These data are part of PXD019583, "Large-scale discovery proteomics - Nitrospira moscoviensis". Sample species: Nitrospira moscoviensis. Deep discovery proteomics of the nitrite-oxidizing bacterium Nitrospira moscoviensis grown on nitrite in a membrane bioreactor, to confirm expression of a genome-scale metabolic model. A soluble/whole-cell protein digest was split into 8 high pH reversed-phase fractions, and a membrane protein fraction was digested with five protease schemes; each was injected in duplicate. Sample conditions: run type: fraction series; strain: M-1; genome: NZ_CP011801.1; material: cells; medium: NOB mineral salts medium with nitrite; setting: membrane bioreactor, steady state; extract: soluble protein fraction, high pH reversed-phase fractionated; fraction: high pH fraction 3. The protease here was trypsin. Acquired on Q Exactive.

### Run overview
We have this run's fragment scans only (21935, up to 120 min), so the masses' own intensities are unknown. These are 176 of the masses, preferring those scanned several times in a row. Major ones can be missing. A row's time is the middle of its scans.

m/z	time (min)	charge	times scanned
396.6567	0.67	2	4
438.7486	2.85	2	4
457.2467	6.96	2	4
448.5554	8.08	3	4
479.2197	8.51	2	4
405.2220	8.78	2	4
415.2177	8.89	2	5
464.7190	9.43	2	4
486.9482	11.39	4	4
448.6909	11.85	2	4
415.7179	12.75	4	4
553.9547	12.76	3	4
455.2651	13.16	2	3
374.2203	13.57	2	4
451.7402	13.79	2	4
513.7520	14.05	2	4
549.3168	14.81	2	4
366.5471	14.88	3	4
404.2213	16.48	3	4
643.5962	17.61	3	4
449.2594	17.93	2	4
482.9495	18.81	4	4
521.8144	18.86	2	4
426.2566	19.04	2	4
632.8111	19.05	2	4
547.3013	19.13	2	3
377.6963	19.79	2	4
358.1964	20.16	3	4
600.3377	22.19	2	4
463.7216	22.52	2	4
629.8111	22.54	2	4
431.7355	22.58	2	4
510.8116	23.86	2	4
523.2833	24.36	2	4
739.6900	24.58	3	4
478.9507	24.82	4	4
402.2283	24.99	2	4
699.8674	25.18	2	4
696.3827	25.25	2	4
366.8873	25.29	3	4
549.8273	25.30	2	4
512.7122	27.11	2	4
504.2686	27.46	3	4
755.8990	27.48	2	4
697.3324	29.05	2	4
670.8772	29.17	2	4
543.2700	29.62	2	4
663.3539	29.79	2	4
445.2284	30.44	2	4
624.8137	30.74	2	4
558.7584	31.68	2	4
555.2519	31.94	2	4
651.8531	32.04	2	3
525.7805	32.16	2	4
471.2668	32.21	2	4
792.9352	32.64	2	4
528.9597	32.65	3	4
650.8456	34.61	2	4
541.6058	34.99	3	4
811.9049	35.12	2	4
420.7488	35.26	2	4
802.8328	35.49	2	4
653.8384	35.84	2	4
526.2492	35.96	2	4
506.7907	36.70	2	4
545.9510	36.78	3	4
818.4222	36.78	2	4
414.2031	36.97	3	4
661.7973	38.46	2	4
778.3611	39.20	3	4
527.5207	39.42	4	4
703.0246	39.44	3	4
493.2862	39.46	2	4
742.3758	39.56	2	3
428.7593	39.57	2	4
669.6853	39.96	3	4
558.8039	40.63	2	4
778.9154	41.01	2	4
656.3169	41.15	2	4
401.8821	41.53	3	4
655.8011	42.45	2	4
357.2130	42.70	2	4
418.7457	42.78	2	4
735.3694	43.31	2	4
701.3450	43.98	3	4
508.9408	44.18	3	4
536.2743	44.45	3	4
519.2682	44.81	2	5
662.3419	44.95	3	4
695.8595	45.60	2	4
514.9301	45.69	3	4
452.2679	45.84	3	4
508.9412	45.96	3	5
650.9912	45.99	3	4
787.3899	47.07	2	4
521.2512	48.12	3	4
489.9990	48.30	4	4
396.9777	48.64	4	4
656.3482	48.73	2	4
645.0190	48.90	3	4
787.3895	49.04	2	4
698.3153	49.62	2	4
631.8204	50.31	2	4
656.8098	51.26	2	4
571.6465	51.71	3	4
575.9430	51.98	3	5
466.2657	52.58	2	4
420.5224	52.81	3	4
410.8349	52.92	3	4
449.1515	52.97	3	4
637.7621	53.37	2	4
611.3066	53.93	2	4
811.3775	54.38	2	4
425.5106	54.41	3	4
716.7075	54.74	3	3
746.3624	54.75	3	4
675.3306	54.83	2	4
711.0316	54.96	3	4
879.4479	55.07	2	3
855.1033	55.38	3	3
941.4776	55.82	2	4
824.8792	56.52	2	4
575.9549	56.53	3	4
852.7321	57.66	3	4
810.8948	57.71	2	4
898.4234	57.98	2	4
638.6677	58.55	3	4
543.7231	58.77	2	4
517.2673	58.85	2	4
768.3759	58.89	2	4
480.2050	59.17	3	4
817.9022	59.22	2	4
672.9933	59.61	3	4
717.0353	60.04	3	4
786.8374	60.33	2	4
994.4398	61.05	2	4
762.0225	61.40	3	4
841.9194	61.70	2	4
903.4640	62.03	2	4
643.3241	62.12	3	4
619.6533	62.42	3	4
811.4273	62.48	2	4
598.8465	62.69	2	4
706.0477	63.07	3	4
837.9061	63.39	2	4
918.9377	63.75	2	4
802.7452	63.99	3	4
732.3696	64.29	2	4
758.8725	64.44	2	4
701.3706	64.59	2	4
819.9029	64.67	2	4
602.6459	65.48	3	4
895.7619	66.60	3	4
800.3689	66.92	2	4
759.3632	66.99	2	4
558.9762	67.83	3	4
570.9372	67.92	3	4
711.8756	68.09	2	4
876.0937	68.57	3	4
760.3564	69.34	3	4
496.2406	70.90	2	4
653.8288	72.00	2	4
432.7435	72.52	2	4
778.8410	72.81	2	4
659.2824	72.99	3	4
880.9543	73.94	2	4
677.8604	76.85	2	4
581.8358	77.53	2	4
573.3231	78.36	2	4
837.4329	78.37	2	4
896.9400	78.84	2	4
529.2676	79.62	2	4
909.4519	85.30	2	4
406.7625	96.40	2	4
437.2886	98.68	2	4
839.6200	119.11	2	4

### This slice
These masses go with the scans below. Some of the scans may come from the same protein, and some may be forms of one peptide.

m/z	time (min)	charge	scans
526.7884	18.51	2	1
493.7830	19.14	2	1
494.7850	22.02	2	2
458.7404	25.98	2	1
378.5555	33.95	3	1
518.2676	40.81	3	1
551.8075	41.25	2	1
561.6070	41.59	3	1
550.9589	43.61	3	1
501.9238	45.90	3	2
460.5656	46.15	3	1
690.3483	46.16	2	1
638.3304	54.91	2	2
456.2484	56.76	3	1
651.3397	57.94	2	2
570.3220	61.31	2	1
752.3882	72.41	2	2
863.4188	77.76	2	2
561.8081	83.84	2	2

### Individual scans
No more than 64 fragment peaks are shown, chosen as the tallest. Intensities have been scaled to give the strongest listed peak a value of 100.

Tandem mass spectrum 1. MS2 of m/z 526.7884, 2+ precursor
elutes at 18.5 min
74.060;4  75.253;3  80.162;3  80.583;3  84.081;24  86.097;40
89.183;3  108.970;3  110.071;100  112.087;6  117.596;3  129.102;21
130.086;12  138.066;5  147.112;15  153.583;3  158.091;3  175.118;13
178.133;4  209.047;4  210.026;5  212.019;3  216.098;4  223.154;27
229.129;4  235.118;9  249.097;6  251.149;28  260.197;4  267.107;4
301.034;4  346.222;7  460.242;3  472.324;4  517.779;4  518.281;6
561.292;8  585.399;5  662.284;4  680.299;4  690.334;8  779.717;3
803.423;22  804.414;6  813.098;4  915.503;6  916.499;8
Peptide matches:
#1 HPDTQTLLK (99%)
Peaks accounted for: imm. T 74.060 | imm. K-NH3 84.081 | imm. L/I 86.097 | imm. H 110.071 | y1-H2O 129.102 | y1-NH3 130.086 | y1 147.112 | b2 235.118 | y2 260.197 | p-H2O++ 517.779 | p-NH3++ 518.281 | b6-H2O 662.284 | b6 680.299

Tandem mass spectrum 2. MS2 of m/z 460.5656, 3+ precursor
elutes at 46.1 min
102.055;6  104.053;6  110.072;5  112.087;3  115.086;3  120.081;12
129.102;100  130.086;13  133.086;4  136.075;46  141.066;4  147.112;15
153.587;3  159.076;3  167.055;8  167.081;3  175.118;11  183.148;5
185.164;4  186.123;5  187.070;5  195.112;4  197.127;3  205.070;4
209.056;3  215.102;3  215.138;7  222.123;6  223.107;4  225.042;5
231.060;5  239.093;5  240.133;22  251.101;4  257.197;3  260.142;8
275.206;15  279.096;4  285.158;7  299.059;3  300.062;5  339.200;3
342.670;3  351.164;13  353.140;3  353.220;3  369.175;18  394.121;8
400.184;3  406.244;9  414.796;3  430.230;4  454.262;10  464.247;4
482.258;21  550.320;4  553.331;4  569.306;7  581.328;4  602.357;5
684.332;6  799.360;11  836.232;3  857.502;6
Peptide matches:
#1 (-17.03)-QKELVDDYMKK (99%)
Peaks accounted for: imm. E 102.055 | imm. M 104.053 | y1-H2O 129.102 | y1-NH3 130.086 | imm. Y 136.075 | y1 147.112 | y3-NH3++ 195.112 | internal VD 215.102 | b2-H2O 222.123 | b2-NH3 223.107 | internal DD 231.060 | b2 240.133 | internal DY-CO 251.101 | y2-H2O 257.197 | internal MK 260.142 | y2 275.206 | internal DY 279.096 | y4++ 285.158 | y5++ 342.670 | b3-H2O 351.164 | b3 369.175 | internal DDY 394.121 | y6++ 400.184 | y3 406.244 | a4 454.262 | b4-H2O 464.247 | b4 482.258 | a5 553.331 | y4 569.306 | b5 581.328 | y5 684.332 | y6 799.360

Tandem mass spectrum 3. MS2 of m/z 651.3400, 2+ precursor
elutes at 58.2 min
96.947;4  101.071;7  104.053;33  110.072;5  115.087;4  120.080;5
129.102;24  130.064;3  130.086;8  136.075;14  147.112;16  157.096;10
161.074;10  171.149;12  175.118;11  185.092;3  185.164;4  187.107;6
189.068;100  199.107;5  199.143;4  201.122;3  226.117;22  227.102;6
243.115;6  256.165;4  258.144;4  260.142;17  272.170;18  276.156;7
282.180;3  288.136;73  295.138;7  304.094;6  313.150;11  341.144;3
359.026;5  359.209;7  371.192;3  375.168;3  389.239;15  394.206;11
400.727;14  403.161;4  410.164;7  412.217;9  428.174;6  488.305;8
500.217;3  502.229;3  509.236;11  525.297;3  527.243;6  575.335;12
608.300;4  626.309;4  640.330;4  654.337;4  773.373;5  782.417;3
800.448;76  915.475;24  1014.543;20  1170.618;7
Peptide matches:
#1 MGVVDPQSVLEK (99%)
Peaks accounted for: imm. Q 101.071 | imm. M 104.053 | y1-H2O 129.102 | y1-NH3 130.086 | y1 147.112 | internal GV 157.096 | a2 161.074 | internal VV-CO 171.149 | internal SV 187.107 | b2 189.068 | internal VV 199.143 | internal PQ 226.117 | internal GVV 256.165 | y2-H2O 258.144 | a3 260.142 | y2 276.156 | b3 288.136 | internal PQS-H2O 295.138 | internal PQS 313.150 | internal DPQ 341.144 | internal GVVD 371.192 | y3 389.239 | y7++ 400.727 | internal PQSV 412.217 | internal DPQS 428.174 | y4 488.305 | b5 502.229 | internal PQSVL 525.297 | y5 575.335 | y7 800.448 | y8 915.475 | y9 1014.543

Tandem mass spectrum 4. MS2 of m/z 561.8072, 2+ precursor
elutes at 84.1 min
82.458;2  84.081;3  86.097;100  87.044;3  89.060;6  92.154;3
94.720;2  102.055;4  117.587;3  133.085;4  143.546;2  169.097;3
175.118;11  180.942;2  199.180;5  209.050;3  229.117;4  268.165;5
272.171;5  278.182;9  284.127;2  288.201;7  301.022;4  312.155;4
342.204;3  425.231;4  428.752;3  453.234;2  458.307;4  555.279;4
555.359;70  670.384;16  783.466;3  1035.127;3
Peptide matches:
#1 (-17.03)-QDLIDPAVLR (99%)
Peaks accounted for: imm. L/I 86.097 | internal PA 169.097 | y1 175.118 | internal DL 229.117 | internal PAV 268.165 | y5++ 278.182 | y2 288.201 | a3 312.155 | b4 453.234 | y4 458.307 | y5 555.359 | y6 670.384 | y7 783.466

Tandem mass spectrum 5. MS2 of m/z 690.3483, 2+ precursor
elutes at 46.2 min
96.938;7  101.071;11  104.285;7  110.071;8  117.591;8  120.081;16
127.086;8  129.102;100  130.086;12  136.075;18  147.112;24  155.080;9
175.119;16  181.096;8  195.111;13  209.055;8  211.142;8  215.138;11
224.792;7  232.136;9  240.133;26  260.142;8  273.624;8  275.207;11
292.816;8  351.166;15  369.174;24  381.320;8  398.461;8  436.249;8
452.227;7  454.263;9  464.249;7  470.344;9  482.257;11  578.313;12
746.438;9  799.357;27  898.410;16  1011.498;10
The same neutral mass as scan 2, at another charge and at about the same time. The peaks in common include scan 2's b2, b3, b4, y1, y2 and y6.
Peptide matches:
#1 (-17.03)-QKELVDDYMKK (90%)
Peaks accounted for: imm. Q 101.071 | y1-H2O 129.102 | y1-NH3 130.086 | imm. Y 136.075 | y1 147.112 | b2 240.133 | y2 275.207 | b3-H2O 351.166 | b3 369.174 | a4 454.263 | b4-H2O 464.249 | b4 482.257 | y6 799.357 | y8 1011.498

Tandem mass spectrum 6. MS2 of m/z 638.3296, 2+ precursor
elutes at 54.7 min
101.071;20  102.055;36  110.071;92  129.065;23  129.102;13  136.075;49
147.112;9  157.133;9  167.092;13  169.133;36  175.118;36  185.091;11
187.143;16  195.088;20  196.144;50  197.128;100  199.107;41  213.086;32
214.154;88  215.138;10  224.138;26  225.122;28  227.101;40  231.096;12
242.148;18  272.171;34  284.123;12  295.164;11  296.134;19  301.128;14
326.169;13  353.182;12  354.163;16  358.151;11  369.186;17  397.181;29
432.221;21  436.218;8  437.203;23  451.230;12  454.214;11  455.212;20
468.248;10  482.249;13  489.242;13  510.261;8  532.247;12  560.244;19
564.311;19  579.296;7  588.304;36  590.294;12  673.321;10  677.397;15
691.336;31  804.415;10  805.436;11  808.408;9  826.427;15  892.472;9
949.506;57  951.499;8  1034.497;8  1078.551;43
Peptide matches:
#1 QIETITTGHYL (99%)
Peaks accounted for: a1 101.071 | imm. E 102.055 | imm. H 110.071 | imm. Y 136.075 | a2 214.154 | b2-H2O 224.138 | b2-NH3 225.122 | b2 242.148 | y2 295.164 | internal TGH 296.134 | b3-H2O 353.182 | b3-NH3 354.163 | internal GHY 358.151 | internal TTGH 397.181 | y3 432.221 | b4-NH3 455.212 | b9-H2O++ 482.249 | y4 489.242 | y5 590.294 | y6-H2O 673.321 | y6 691.336 | y7 804.415 | b8-H2O 826.427 | y9 1034.497

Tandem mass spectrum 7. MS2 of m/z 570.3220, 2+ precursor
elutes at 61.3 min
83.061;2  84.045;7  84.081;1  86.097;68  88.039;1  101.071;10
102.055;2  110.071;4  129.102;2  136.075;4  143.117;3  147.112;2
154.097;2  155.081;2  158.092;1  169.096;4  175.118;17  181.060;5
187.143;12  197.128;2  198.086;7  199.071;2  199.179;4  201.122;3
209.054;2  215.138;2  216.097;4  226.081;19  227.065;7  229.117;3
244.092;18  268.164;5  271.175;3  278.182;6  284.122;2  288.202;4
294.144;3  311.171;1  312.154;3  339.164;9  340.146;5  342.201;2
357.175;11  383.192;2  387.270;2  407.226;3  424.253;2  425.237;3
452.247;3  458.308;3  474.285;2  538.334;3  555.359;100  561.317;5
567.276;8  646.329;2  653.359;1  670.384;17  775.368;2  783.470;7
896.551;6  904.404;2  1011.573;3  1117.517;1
Compared with scan 4, this peptide measures about 17.03 Da heavier. Recurring here: that scan's y1, y2, y4, y5, y5++, y6 and y7.
Peptide matches:
#1 QDLIDPAVLR (99%)
Peaks accounted for: imm. Q-NH3 84.045 | imm. L/I 86.097 | imm. D 88.039 | a1 101.071 | y1-NH3 158.092 | internal PA 169.096 | y1 175.118 | internal DL-CO 201.122 | a2 216.097 | b2-H2O 226.081 | b2-NH3 227.065 | internal DL 229.117 | b2 244.092 | internal PAV 268.164 | y2-NH3 271.175 | y5++ 278.182 | internal DPA 284.122 | y2 288.202 | b3-H2O 339.164 | b3-NH3 340.146 | internal DLI 342.201 | b3 357.175 | internal DPAV 383.192 | y3 387.270 | b4-H2O 452.247 | y4 458.308 | y5-NH3 538.334 | y5 555.359 | p-H2O++ 561.317 | b5-H2O 567.276 | y6-NH3 653.359 | y6 670.384 | y7 783.470 | y8 896.551 | y9 1011.573

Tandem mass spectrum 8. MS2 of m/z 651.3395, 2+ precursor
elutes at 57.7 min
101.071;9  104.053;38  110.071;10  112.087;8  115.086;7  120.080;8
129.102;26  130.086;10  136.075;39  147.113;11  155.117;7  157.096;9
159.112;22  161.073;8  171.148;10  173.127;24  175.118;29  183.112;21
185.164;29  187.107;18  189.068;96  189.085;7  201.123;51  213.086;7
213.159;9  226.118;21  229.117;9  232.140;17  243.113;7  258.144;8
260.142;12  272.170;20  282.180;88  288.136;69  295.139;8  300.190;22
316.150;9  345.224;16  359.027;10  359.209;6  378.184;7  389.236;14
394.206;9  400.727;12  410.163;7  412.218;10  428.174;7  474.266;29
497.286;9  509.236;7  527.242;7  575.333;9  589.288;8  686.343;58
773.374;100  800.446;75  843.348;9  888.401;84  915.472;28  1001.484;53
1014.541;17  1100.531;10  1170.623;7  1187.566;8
The same precursor as scan 3 and at about the same time. The peaks in common include that scan's b3, y1, y3, y5, y7, y7++, y8 and y9.
Peptide matches:
#1 MGVVDPQSVLEK (99%)
Peaks accounted for: imm. Q 101.071 | imm. M 104.053 | y1-H2O 129.102 | y1-NH3 130.086 | y1 147.113 | a2 161.073 | b2 189.068 | y2-H2O 258.144 | a3 260.142 | b3 288.136 | y3 389.236 | y7++ 400.727 | internal PQSV 412.218 | internal DPQS 428.174 | y5 575.333 | y7 800.446 | y8 915.472 | y9 1014.541 | y11 1170.623
Probable co-eluting peptide: LSVLDSPDEIGR, charge 2, m/z 650.84; its peaks: y1 175.118 | b2 201.123 | y2 232.140 | b3 300.190 | y3 345.224 | y4 474.266 | y5 589.288 | y6 686.343 | y7 773.374 | y8 888.401 | y9 1001.484

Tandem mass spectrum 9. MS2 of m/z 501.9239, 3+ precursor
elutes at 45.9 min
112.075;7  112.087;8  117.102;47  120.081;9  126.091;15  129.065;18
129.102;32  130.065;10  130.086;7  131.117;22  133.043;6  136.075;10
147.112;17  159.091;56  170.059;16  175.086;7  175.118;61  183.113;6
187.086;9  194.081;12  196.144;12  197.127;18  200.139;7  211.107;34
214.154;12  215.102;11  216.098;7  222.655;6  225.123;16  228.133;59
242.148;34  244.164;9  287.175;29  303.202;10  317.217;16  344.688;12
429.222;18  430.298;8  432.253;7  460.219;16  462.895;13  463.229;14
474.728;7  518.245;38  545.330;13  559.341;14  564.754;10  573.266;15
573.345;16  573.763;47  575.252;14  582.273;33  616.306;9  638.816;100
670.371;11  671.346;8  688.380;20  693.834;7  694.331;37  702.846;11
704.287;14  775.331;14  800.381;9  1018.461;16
Peptide matches:
#1 VQIQSMEDEIRR (99%)
Peaks accounted for: imm. R-NH3 112.087 | y1 175.118 | a2 200.139 | b2-NH3 211.107 | internal QI-CO 214.154 | internal QS 216.098 | y3++ 222.655 | b2 228.133 | internal QI 242.148 | y4++ 287.175 | y5++ 344.688 | internal IQSM 460.219 | y7++ 474.728 | y8++ 518.245 | y9-H2O++ 573.266 | y4 573.345 | y9-NH3++ 573.763 | y9++ 582.273 | y10++ 638.816 | y5-NH3 671.346 | y11-H2O++ 693.834 | y11-NH3++ 694.331 | y11++ 702.846 | y6-NH3 800.381 | y8-NH3 1018.461

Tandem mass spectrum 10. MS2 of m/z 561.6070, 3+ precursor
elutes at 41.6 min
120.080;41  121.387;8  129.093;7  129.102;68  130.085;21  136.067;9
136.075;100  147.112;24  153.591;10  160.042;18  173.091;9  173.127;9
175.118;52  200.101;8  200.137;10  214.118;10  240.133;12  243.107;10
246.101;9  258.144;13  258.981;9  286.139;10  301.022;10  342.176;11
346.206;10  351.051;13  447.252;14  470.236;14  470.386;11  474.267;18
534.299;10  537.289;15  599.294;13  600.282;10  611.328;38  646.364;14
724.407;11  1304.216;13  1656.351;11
Peptide matches:
#1 QVNQFYQEAQTAQK (90%)
Peaks accounted for: imm. F 120.080 | y1-H2O 129.102 | y1-NH3 130.085 | imm. Y 136.075 | y1 147.112 | internal TA 173.091 | internal AQ 200.101 | a2 200.137 | internal VN 214.118 | internal NQ 243.107 | y2-NH3 258.144 | b3 342.176 | y3 346.206 | y4 447.252 | b4 470.236 | b5-H2O 599.294 | b5-NH3 600.282

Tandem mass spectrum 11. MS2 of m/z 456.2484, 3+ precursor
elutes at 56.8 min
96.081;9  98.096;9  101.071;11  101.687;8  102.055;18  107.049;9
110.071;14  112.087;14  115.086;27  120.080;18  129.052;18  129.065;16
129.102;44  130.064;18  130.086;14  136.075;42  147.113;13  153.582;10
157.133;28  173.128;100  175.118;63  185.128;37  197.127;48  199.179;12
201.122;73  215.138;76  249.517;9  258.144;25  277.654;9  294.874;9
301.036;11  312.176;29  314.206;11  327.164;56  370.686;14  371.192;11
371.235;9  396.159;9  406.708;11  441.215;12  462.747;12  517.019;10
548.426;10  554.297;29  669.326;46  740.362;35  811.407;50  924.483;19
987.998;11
Peptide matches:
#1 EISILAADLEHR (99%)
Peaks accounted for: a1 102.055 | imm. H 110.071 | imm. R-NH3 112.087 | y1 175.118 | a2 215.138 | y4++ 277.654 | y2 312.176 | internal ISI 314.206 | y6++ 370.686 | internal LAAD 371.192 | y3 441.215 | y8++ 462.747 | y4 554.297 | y5 669.326 | y6 740.362 | y7 811.407 | y8 924.483

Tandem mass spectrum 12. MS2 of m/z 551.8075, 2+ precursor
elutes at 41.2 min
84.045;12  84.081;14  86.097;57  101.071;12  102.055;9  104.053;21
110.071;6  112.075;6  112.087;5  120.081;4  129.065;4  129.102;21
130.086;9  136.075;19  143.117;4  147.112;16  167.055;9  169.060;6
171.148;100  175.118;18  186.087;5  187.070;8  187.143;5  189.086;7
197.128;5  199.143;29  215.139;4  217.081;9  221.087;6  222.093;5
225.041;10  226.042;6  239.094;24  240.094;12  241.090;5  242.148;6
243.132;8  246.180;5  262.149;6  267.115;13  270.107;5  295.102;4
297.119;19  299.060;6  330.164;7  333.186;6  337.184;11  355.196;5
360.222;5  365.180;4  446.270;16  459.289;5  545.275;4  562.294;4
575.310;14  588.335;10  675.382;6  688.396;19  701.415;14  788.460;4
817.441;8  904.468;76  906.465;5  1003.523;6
Peptide matches:
#1 VVSELELASR (99%)
Peaks accounted for: imm. E-H2O 84.045 | imm. L/I 86.097 | imm. E 102.055 | imm. R-NH3 112.087 | a2 171.148 | y1 175.118 | internal SE-CO 189.086 | b2 199.143 | internal EL-CO 215.139 | internal SE 217.081 | internal EL 243.132 | y2 262.149 | internal SEL 330.164 | y3 333.186 | y4 446.270 | y5 575.310 | y6 688.396 | y7 817.441 | y8 904.468

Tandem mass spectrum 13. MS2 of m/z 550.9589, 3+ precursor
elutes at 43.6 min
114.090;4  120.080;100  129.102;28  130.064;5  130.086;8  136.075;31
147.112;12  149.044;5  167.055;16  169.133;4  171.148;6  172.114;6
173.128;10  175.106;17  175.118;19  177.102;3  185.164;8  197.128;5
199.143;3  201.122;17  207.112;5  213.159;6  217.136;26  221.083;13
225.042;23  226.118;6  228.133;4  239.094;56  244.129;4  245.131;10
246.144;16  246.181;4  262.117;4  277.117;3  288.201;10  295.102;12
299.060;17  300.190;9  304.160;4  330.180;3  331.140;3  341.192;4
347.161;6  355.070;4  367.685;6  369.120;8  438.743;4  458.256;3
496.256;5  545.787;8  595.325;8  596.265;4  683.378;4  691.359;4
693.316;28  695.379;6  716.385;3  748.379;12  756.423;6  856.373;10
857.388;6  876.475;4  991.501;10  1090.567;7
Peptide matches:
#1 GGFSLVVDKGSEQTVK (99%)
Peaks accounted for: imm. F 120.080 | y1-H2O 129.102 | y1-NH3 130.086 | y1 147.112 | y2 246.181 | b3 262.117 | internal SLV 300.190 | b4-H2O 331.140 | y8++ 438.743 | y4-NH3 458.256 | y9++ 496.256 | y10++ 545.787 | y11++ 595.325 | y6 691.359 | y13++ 695.379 | y7 748.379 | y8 876.475 | y9 991.501 | y10 1090.567

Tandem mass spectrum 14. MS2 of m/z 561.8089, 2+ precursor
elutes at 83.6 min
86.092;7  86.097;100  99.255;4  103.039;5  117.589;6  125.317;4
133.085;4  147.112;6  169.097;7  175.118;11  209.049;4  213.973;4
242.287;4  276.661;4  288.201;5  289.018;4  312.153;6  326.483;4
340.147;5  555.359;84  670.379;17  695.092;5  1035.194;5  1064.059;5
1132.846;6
Same precursor as scan 4 and at about the same time. The peaks in common include scan 4's y1, y2, y5 and y6.
Peptide matches:
#1 (-17.03)-QDLIDPAVLR (99%)
Peaks accounted for: imm. L/I 86.097 | internal PA 169.097 | y1 175.118 | y2 288.201 | a3 312.153 | b3 340.147 | y5 555.359 | y6 670.379

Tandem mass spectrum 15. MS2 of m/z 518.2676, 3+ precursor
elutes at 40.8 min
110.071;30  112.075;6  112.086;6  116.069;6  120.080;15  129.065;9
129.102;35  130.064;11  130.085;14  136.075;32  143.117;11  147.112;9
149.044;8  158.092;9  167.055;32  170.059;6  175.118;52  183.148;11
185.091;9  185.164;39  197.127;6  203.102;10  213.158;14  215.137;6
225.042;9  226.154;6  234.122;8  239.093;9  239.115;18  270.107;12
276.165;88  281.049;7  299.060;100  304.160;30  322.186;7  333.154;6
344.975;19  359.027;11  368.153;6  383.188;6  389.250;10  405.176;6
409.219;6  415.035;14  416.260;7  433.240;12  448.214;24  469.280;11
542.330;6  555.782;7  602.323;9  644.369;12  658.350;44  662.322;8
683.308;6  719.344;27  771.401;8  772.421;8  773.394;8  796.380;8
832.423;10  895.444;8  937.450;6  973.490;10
Peptide matches:
#1 VLETHTVDPLGDTR (99%)
Peaks accounted for: imm. H 110.071 | imm. R-NH3 112.086 | y1-NH3 158.092 | y1 175.118 | a2 185.164 | b2 213.158 | y2 276.165 | internal ETH 368.153 | internal DPLG 383.188 | y4 448.214 | y10++ 555.782 | y6 658.350 | b8 895.444 | y9 973.490

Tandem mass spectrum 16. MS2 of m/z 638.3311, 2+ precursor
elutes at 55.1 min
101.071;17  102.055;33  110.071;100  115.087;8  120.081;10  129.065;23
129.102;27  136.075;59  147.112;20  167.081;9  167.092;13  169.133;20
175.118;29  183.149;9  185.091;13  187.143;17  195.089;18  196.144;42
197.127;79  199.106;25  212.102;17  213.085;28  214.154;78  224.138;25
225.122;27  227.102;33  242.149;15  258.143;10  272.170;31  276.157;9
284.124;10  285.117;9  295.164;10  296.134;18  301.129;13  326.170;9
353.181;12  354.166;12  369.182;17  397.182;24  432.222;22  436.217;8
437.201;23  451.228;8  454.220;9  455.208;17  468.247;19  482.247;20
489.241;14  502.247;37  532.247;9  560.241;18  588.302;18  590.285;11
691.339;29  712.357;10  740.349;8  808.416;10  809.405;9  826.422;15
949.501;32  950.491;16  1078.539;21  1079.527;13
The same precursor as scan 6 and at about the same time. The peaks in common include that scan's b2, y2, y3, y4, y5 and y6.
Peptide matches:
#1 QIETITTGHYL (99%)
Peaks accounted for: a1 101.071 | imm. E 102.055 | imm. H 110.071 | imm. Y 136.075 | a2 214.154 | b2-H2O 224.138 | b2-NH3 225.122 | b2 242.149 | y2 295.164 | internal TGH 296.134 | b3-H2O 353.181 | b3-NH3 354.166 | internal TTGH 397.182 | y3 432.222 | b4-NH3 455.208 | b9-H2O++ 482.247 | y4 489.241 | y5 590.285 | y6 691.339 | b8-H2O 826.422

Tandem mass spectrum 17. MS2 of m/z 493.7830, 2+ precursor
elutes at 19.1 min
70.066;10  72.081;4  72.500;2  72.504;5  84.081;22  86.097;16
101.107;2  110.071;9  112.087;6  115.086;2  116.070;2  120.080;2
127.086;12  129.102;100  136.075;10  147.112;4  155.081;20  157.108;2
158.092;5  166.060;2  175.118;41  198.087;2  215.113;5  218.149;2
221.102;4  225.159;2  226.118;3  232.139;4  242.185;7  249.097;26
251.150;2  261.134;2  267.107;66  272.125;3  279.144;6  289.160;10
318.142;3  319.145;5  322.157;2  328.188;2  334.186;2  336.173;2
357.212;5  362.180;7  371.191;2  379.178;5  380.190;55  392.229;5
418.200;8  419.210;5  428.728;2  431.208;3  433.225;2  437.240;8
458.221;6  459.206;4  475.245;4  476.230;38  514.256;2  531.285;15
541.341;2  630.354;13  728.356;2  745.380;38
Peptide matches:
#1 LKDVLEGGR (99%)
Peaks accounted for: imm. V 72.081 | imm. K-NH3 84.081 | imm. L/I 86.097 | imm. K 101.107 | imm. R-NH3 112.087 | y1-H2O 157.108 | y1-NH3 158.092 | y1 175.118 | y2-NH3 215.113 | b2-NH3 225.159 | y2 232.139 | b2 242.185 | y3 289.160 | internal DVL 328.188 | b3 357.212 | y4 418.200 | y8-NH3++ 428.728 | y8++ 437.240 | y5-NH3 514.256 | y5 531.285 | y6 630.354 | y7-NH3 728.356 | y7 745.380

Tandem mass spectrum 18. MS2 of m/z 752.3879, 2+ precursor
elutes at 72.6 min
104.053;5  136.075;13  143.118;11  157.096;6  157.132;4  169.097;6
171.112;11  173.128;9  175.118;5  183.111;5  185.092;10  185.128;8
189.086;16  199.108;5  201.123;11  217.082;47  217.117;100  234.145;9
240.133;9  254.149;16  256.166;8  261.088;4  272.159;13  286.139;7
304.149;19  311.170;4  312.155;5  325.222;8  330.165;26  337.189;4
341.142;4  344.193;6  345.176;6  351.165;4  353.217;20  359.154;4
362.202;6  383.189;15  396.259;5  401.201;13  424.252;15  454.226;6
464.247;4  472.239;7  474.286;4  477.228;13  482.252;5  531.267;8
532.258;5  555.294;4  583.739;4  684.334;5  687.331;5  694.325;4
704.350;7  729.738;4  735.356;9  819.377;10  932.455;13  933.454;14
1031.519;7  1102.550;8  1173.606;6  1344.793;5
Peptide matches:
#1 SELAAVLDQVDQSK via the M+1 peak (99%)
Peaks accounted for: internal AV-CO 143.118 | internal LA-CO 157.132 | internal AV 171.112 | internal LA 185.128 | a2 189.086 | b2 217.082 | y2-NH3 217.117 | y2 234.145 | internal LAA 256.166 | b3-H2O 312.155 | b3 330.165 | y3-H2O 344.193 | y3-NH3 345.176 | y3 362.202 | b4-H2O 383.189 | b4 401.201 | b5-H2O 454.226 | b5 472.239 | y4 477.228 | y6-NH3 687.331 | y6 704.350 | y7 819.377 | y8 932.455 | y8 M+1 933.454 | y9 1031.519 | y11 1173.606

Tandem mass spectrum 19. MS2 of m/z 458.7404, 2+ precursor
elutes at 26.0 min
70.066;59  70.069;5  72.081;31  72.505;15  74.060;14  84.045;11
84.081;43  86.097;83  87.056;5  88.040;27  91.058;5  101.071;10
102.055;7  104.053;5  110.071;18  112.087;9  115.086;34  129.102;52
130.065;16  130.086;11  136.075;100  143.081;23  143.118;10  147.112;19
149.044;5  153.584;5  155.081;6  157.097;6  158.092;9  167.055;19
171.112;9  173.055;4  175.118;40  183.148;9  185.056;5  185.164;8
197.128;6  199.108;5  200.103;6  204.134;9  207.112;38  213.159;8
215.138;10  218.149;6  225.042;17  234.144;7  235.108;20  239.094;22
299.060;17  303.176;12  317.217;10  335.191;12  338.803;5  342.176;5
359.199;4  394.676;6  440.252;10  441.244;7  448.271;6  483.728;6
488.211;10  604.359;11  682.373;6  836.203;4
Peptide matches:
#1 YAAYLTSK (98%)
Peaks accounted for: imm. T 74.060 | imm. K-NH3 84.081 | imm. L/I 86.097 | y1-H2O 129.102 | y1-NH3 130.086 | imm. Y 136.075 | y1 147.112 | a2 207.112 | y2 234.144 | b2 235.108 | y3 335.191 | y4 448.271 | y6 682.373

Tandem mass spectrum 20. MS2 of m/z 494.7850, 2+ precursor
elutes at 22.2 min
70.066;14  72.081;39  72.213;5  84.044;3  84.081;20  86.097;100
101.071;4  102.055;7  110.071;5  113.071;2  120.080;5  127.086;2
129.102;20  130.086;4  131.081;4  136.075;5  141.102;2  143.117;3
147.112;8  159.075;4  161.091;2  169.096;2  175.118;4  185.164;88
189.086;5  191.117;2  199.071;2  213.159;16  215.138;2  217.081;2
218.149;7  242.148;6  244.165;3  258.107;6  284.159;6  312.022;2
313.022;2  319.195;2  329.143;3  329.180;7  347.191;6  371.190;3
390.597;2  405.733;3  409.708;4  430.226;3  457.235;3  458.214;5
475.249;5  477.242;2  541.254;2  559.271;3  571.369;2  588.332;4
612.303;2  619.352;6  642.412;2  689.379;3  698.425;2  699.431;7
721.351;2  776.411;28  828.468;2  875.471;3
Peptide matches:
#1 LVSTLQEAK (99%)
Peaks accounted for: imm. V 72.081 | imm. E-H2O 84.044 | imm. K-NH3 84.081 | imm. L/I 86.097 | imm. Q 101.071 | imm. E 102.055 | y1-H2O 129.102 | y1-NH3 130.086 | y1 147.112 | internal ST-CO 161.091 | a2 185.164 | internal ST 189.086 | b2 213.159 | internal TL 215.138 | y2 218.149 | internal LQ 242.148 | internal QE 258.107 | internal QEA 329.143 | y3-H2O 329.180 | y3 347.191 | internal LQE 371.190 | internal STLQ 430.226 | y4-H2O 457.235 | y4 475.249 | y5 588.332 | y6 689.379 | y7 776.411 | y8 875.471

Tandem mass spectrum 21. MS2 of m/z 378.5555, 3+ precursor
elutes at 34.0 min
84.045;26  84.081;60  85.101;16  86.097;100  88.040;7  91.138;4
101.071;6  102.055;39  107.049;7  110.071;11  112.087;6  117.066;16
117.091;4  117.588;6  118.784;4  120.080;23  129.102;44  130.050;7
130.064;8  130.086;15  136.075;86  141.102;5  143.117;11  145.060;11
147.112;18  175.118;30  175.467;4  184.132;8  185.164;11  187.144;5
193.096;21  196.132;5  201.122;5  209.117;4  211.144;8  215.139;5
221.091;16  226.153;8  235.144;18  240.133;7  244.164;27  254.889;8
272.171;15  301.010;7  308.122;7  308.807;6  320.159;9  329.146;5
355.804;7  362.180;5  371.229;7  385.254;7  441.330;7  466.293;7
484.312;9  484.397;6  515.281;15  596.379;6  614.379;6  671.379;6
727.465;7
Peptide matches:
#1 SGYVIEKLPK (99%)
Peaks accounted for: imm. E-H2O 84.045 | imm. K-NH3 84.081 | imm. L/I 86.097 | imm. E 102.055 | a2 117.066 | y1-H2O 129.102 | y1-NH3 130.086 | imm. Y 136.075 | b2 145.060 | y1 147.112 | y2-H2O 226.153 | y2 244.164 | b3 308.122 | internal GYV 320.159 | internal IEK 371.229 | internal IEKL 484.312 | y5-H2O 596.379 | y5 614.379 | y6 727.465

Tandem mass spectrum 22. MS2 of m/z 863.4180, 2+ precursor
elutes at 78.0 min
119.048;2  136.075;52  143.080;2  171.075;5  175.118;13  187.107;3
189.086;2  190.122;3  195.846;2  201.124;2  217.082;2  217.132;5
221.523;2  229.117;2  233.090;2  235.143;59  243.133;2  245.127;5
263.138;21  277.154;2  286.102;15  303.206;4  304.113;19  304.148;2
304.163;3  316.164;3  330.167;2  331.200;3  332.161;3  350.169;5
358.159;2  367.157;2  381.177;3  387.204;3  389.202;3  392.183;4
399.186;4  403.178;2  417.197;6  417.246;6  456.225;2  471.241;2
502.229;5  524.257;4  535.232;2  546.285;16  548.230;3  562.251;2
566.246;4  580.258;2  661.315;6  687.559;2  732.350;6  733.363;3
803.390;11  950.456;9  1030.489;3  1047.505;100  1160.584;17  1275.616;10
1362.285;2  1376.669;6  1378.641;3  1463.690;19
Peptide matches:
#1 YVSTDLPFAADELER (99%)
Peaks accounted for: imm. Y 136.075 | internal AA 143.080 | internal ST-H2O 171.075 | y1 175.118 | internal VS 187.107 | internal ST 189.086 | internal DL-CO 201.124 | internal TD 217.082 | internal DL 229.117 | a2 235.143 | internal EL 243.133 | b2-H2O 245.127 | b2 263.138 | internal STD-H2O 286.102 | internal STD 304.113 | y2 304.163 | internal PFA 316.164 | internal TDL 330.167 | b3-H2O 332.161 | b3 350.169 | internal DEL 358.159 | internal PFAA 387.204 | internal VSTD 403.178 | internal STDL 417.197 | y3 417.246 | internal PFAAD 502.229 | y9++ 524.257 | y4 546.285 | b5-H2O 548.230 | b5 566.246 | y5 661.315 | y6 732.350 | y7 803.390 | y8 950.456 | y9-NH3 1030.489 | y9 1047.505 | y10 1160.584 | y11 1275.616 | y12 1376.669 | y13 1463.690

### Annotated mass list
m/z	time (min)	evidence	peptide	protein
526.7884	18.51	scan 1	HPDTQTLLK	Sigma-54 dependent DNA-binding response regulator (A0A0K2G992)
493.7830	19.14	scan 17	LKDVLEGGR	arc
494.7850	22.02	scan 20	LVSTLQEAK	arc
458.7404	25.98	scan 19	YAAYLTSK	vapC
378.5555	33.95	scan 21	SGYVIEKLPK	arc
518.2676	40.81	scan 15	VLETHTVDPLGDTR	Sigma-54 dependent DNA-binding response regulator (A0A0K2G992)
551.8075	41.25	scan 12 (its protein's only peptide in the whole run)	VVSELELASR	murD (rests on one peptide)
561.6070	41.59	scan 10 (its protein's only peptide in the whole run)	QVNQFYQEAQTAQK	Putative Heavy metal efflux system, outer membrane lipoprotein (A0A0K2GEK0) (rests on one peptide)
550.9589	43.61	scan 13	GGFSLVVDKGSEQTVK	Putative Periplasmic chaperone Skp (A0A0K2GB62)
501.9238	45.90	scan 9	VQIQSMEDEIRR	arc
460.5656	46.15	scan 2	(-17.03)-QKELVDDYMKK	Putative Periplasmic chaperone Skp (A0A0K2GB62)
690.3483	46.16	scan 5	(-17.03)-QKELVDDYMKK	Putative Periplasmic chaperone Skp (A0A0K2GB62)
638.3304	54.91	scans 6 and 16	QIETITTGHYL	arc
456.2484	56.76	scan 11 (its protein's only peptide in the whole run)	EISILAADLEHR	HTH cro/C1-type domain-containing protein (A0A0K2GI62) (rests on one peptide)
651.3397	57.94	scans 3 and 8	MGVVDPQSVLEK	Putative Periplasmic chaperone Skp (A0A0K2GB62)
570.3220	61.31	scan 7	QDLIDPAVLR	arc
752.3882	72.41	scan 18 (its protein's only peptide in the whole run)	SELAAVLDQVDQSK via the M+1 peak	murD (rests on one peptide)
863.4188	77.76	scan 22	YVSTDLPFAADELER	arc
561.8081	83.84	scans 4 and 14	(-17.03)-QDLIDPAVLR	arc

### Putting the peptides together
- Scans 1 and 15: 2 peptides of Sigma-54 dependent DNA-binding response regulator (NITMOv2_0987, A0A0K2G992). These scans cover residues 12-20 and 249-262 of its 446 residues.
- Scans 2, 3, 5, 8 and 13: 3 peptides of Putative Periplasmic chaperone Skp (NITMOv2_1689, A0A0K2GB62). These scans cover residues 33-44, 121-131 and 143-158 of its 182 residues.
- Scans 4, 6, 7, 9, 14, 16, 17, 20, 21 and 22: 7 peptides of Proteasome-associated ATPase (arc, A0A0K2GG68). These scans cover residues 48-59, 77-85, 168-176, 212-221, 401-410, 435-449 and 579-589 of its 589 residues.
- Scans 12 and 18: 2 peptides of UDP-N-acetylmuramoylalanine--D-glutamate ligase (murD, A0A0K2G7V7). These scans cover residues 46-59 and 101-110 of its 468 residues.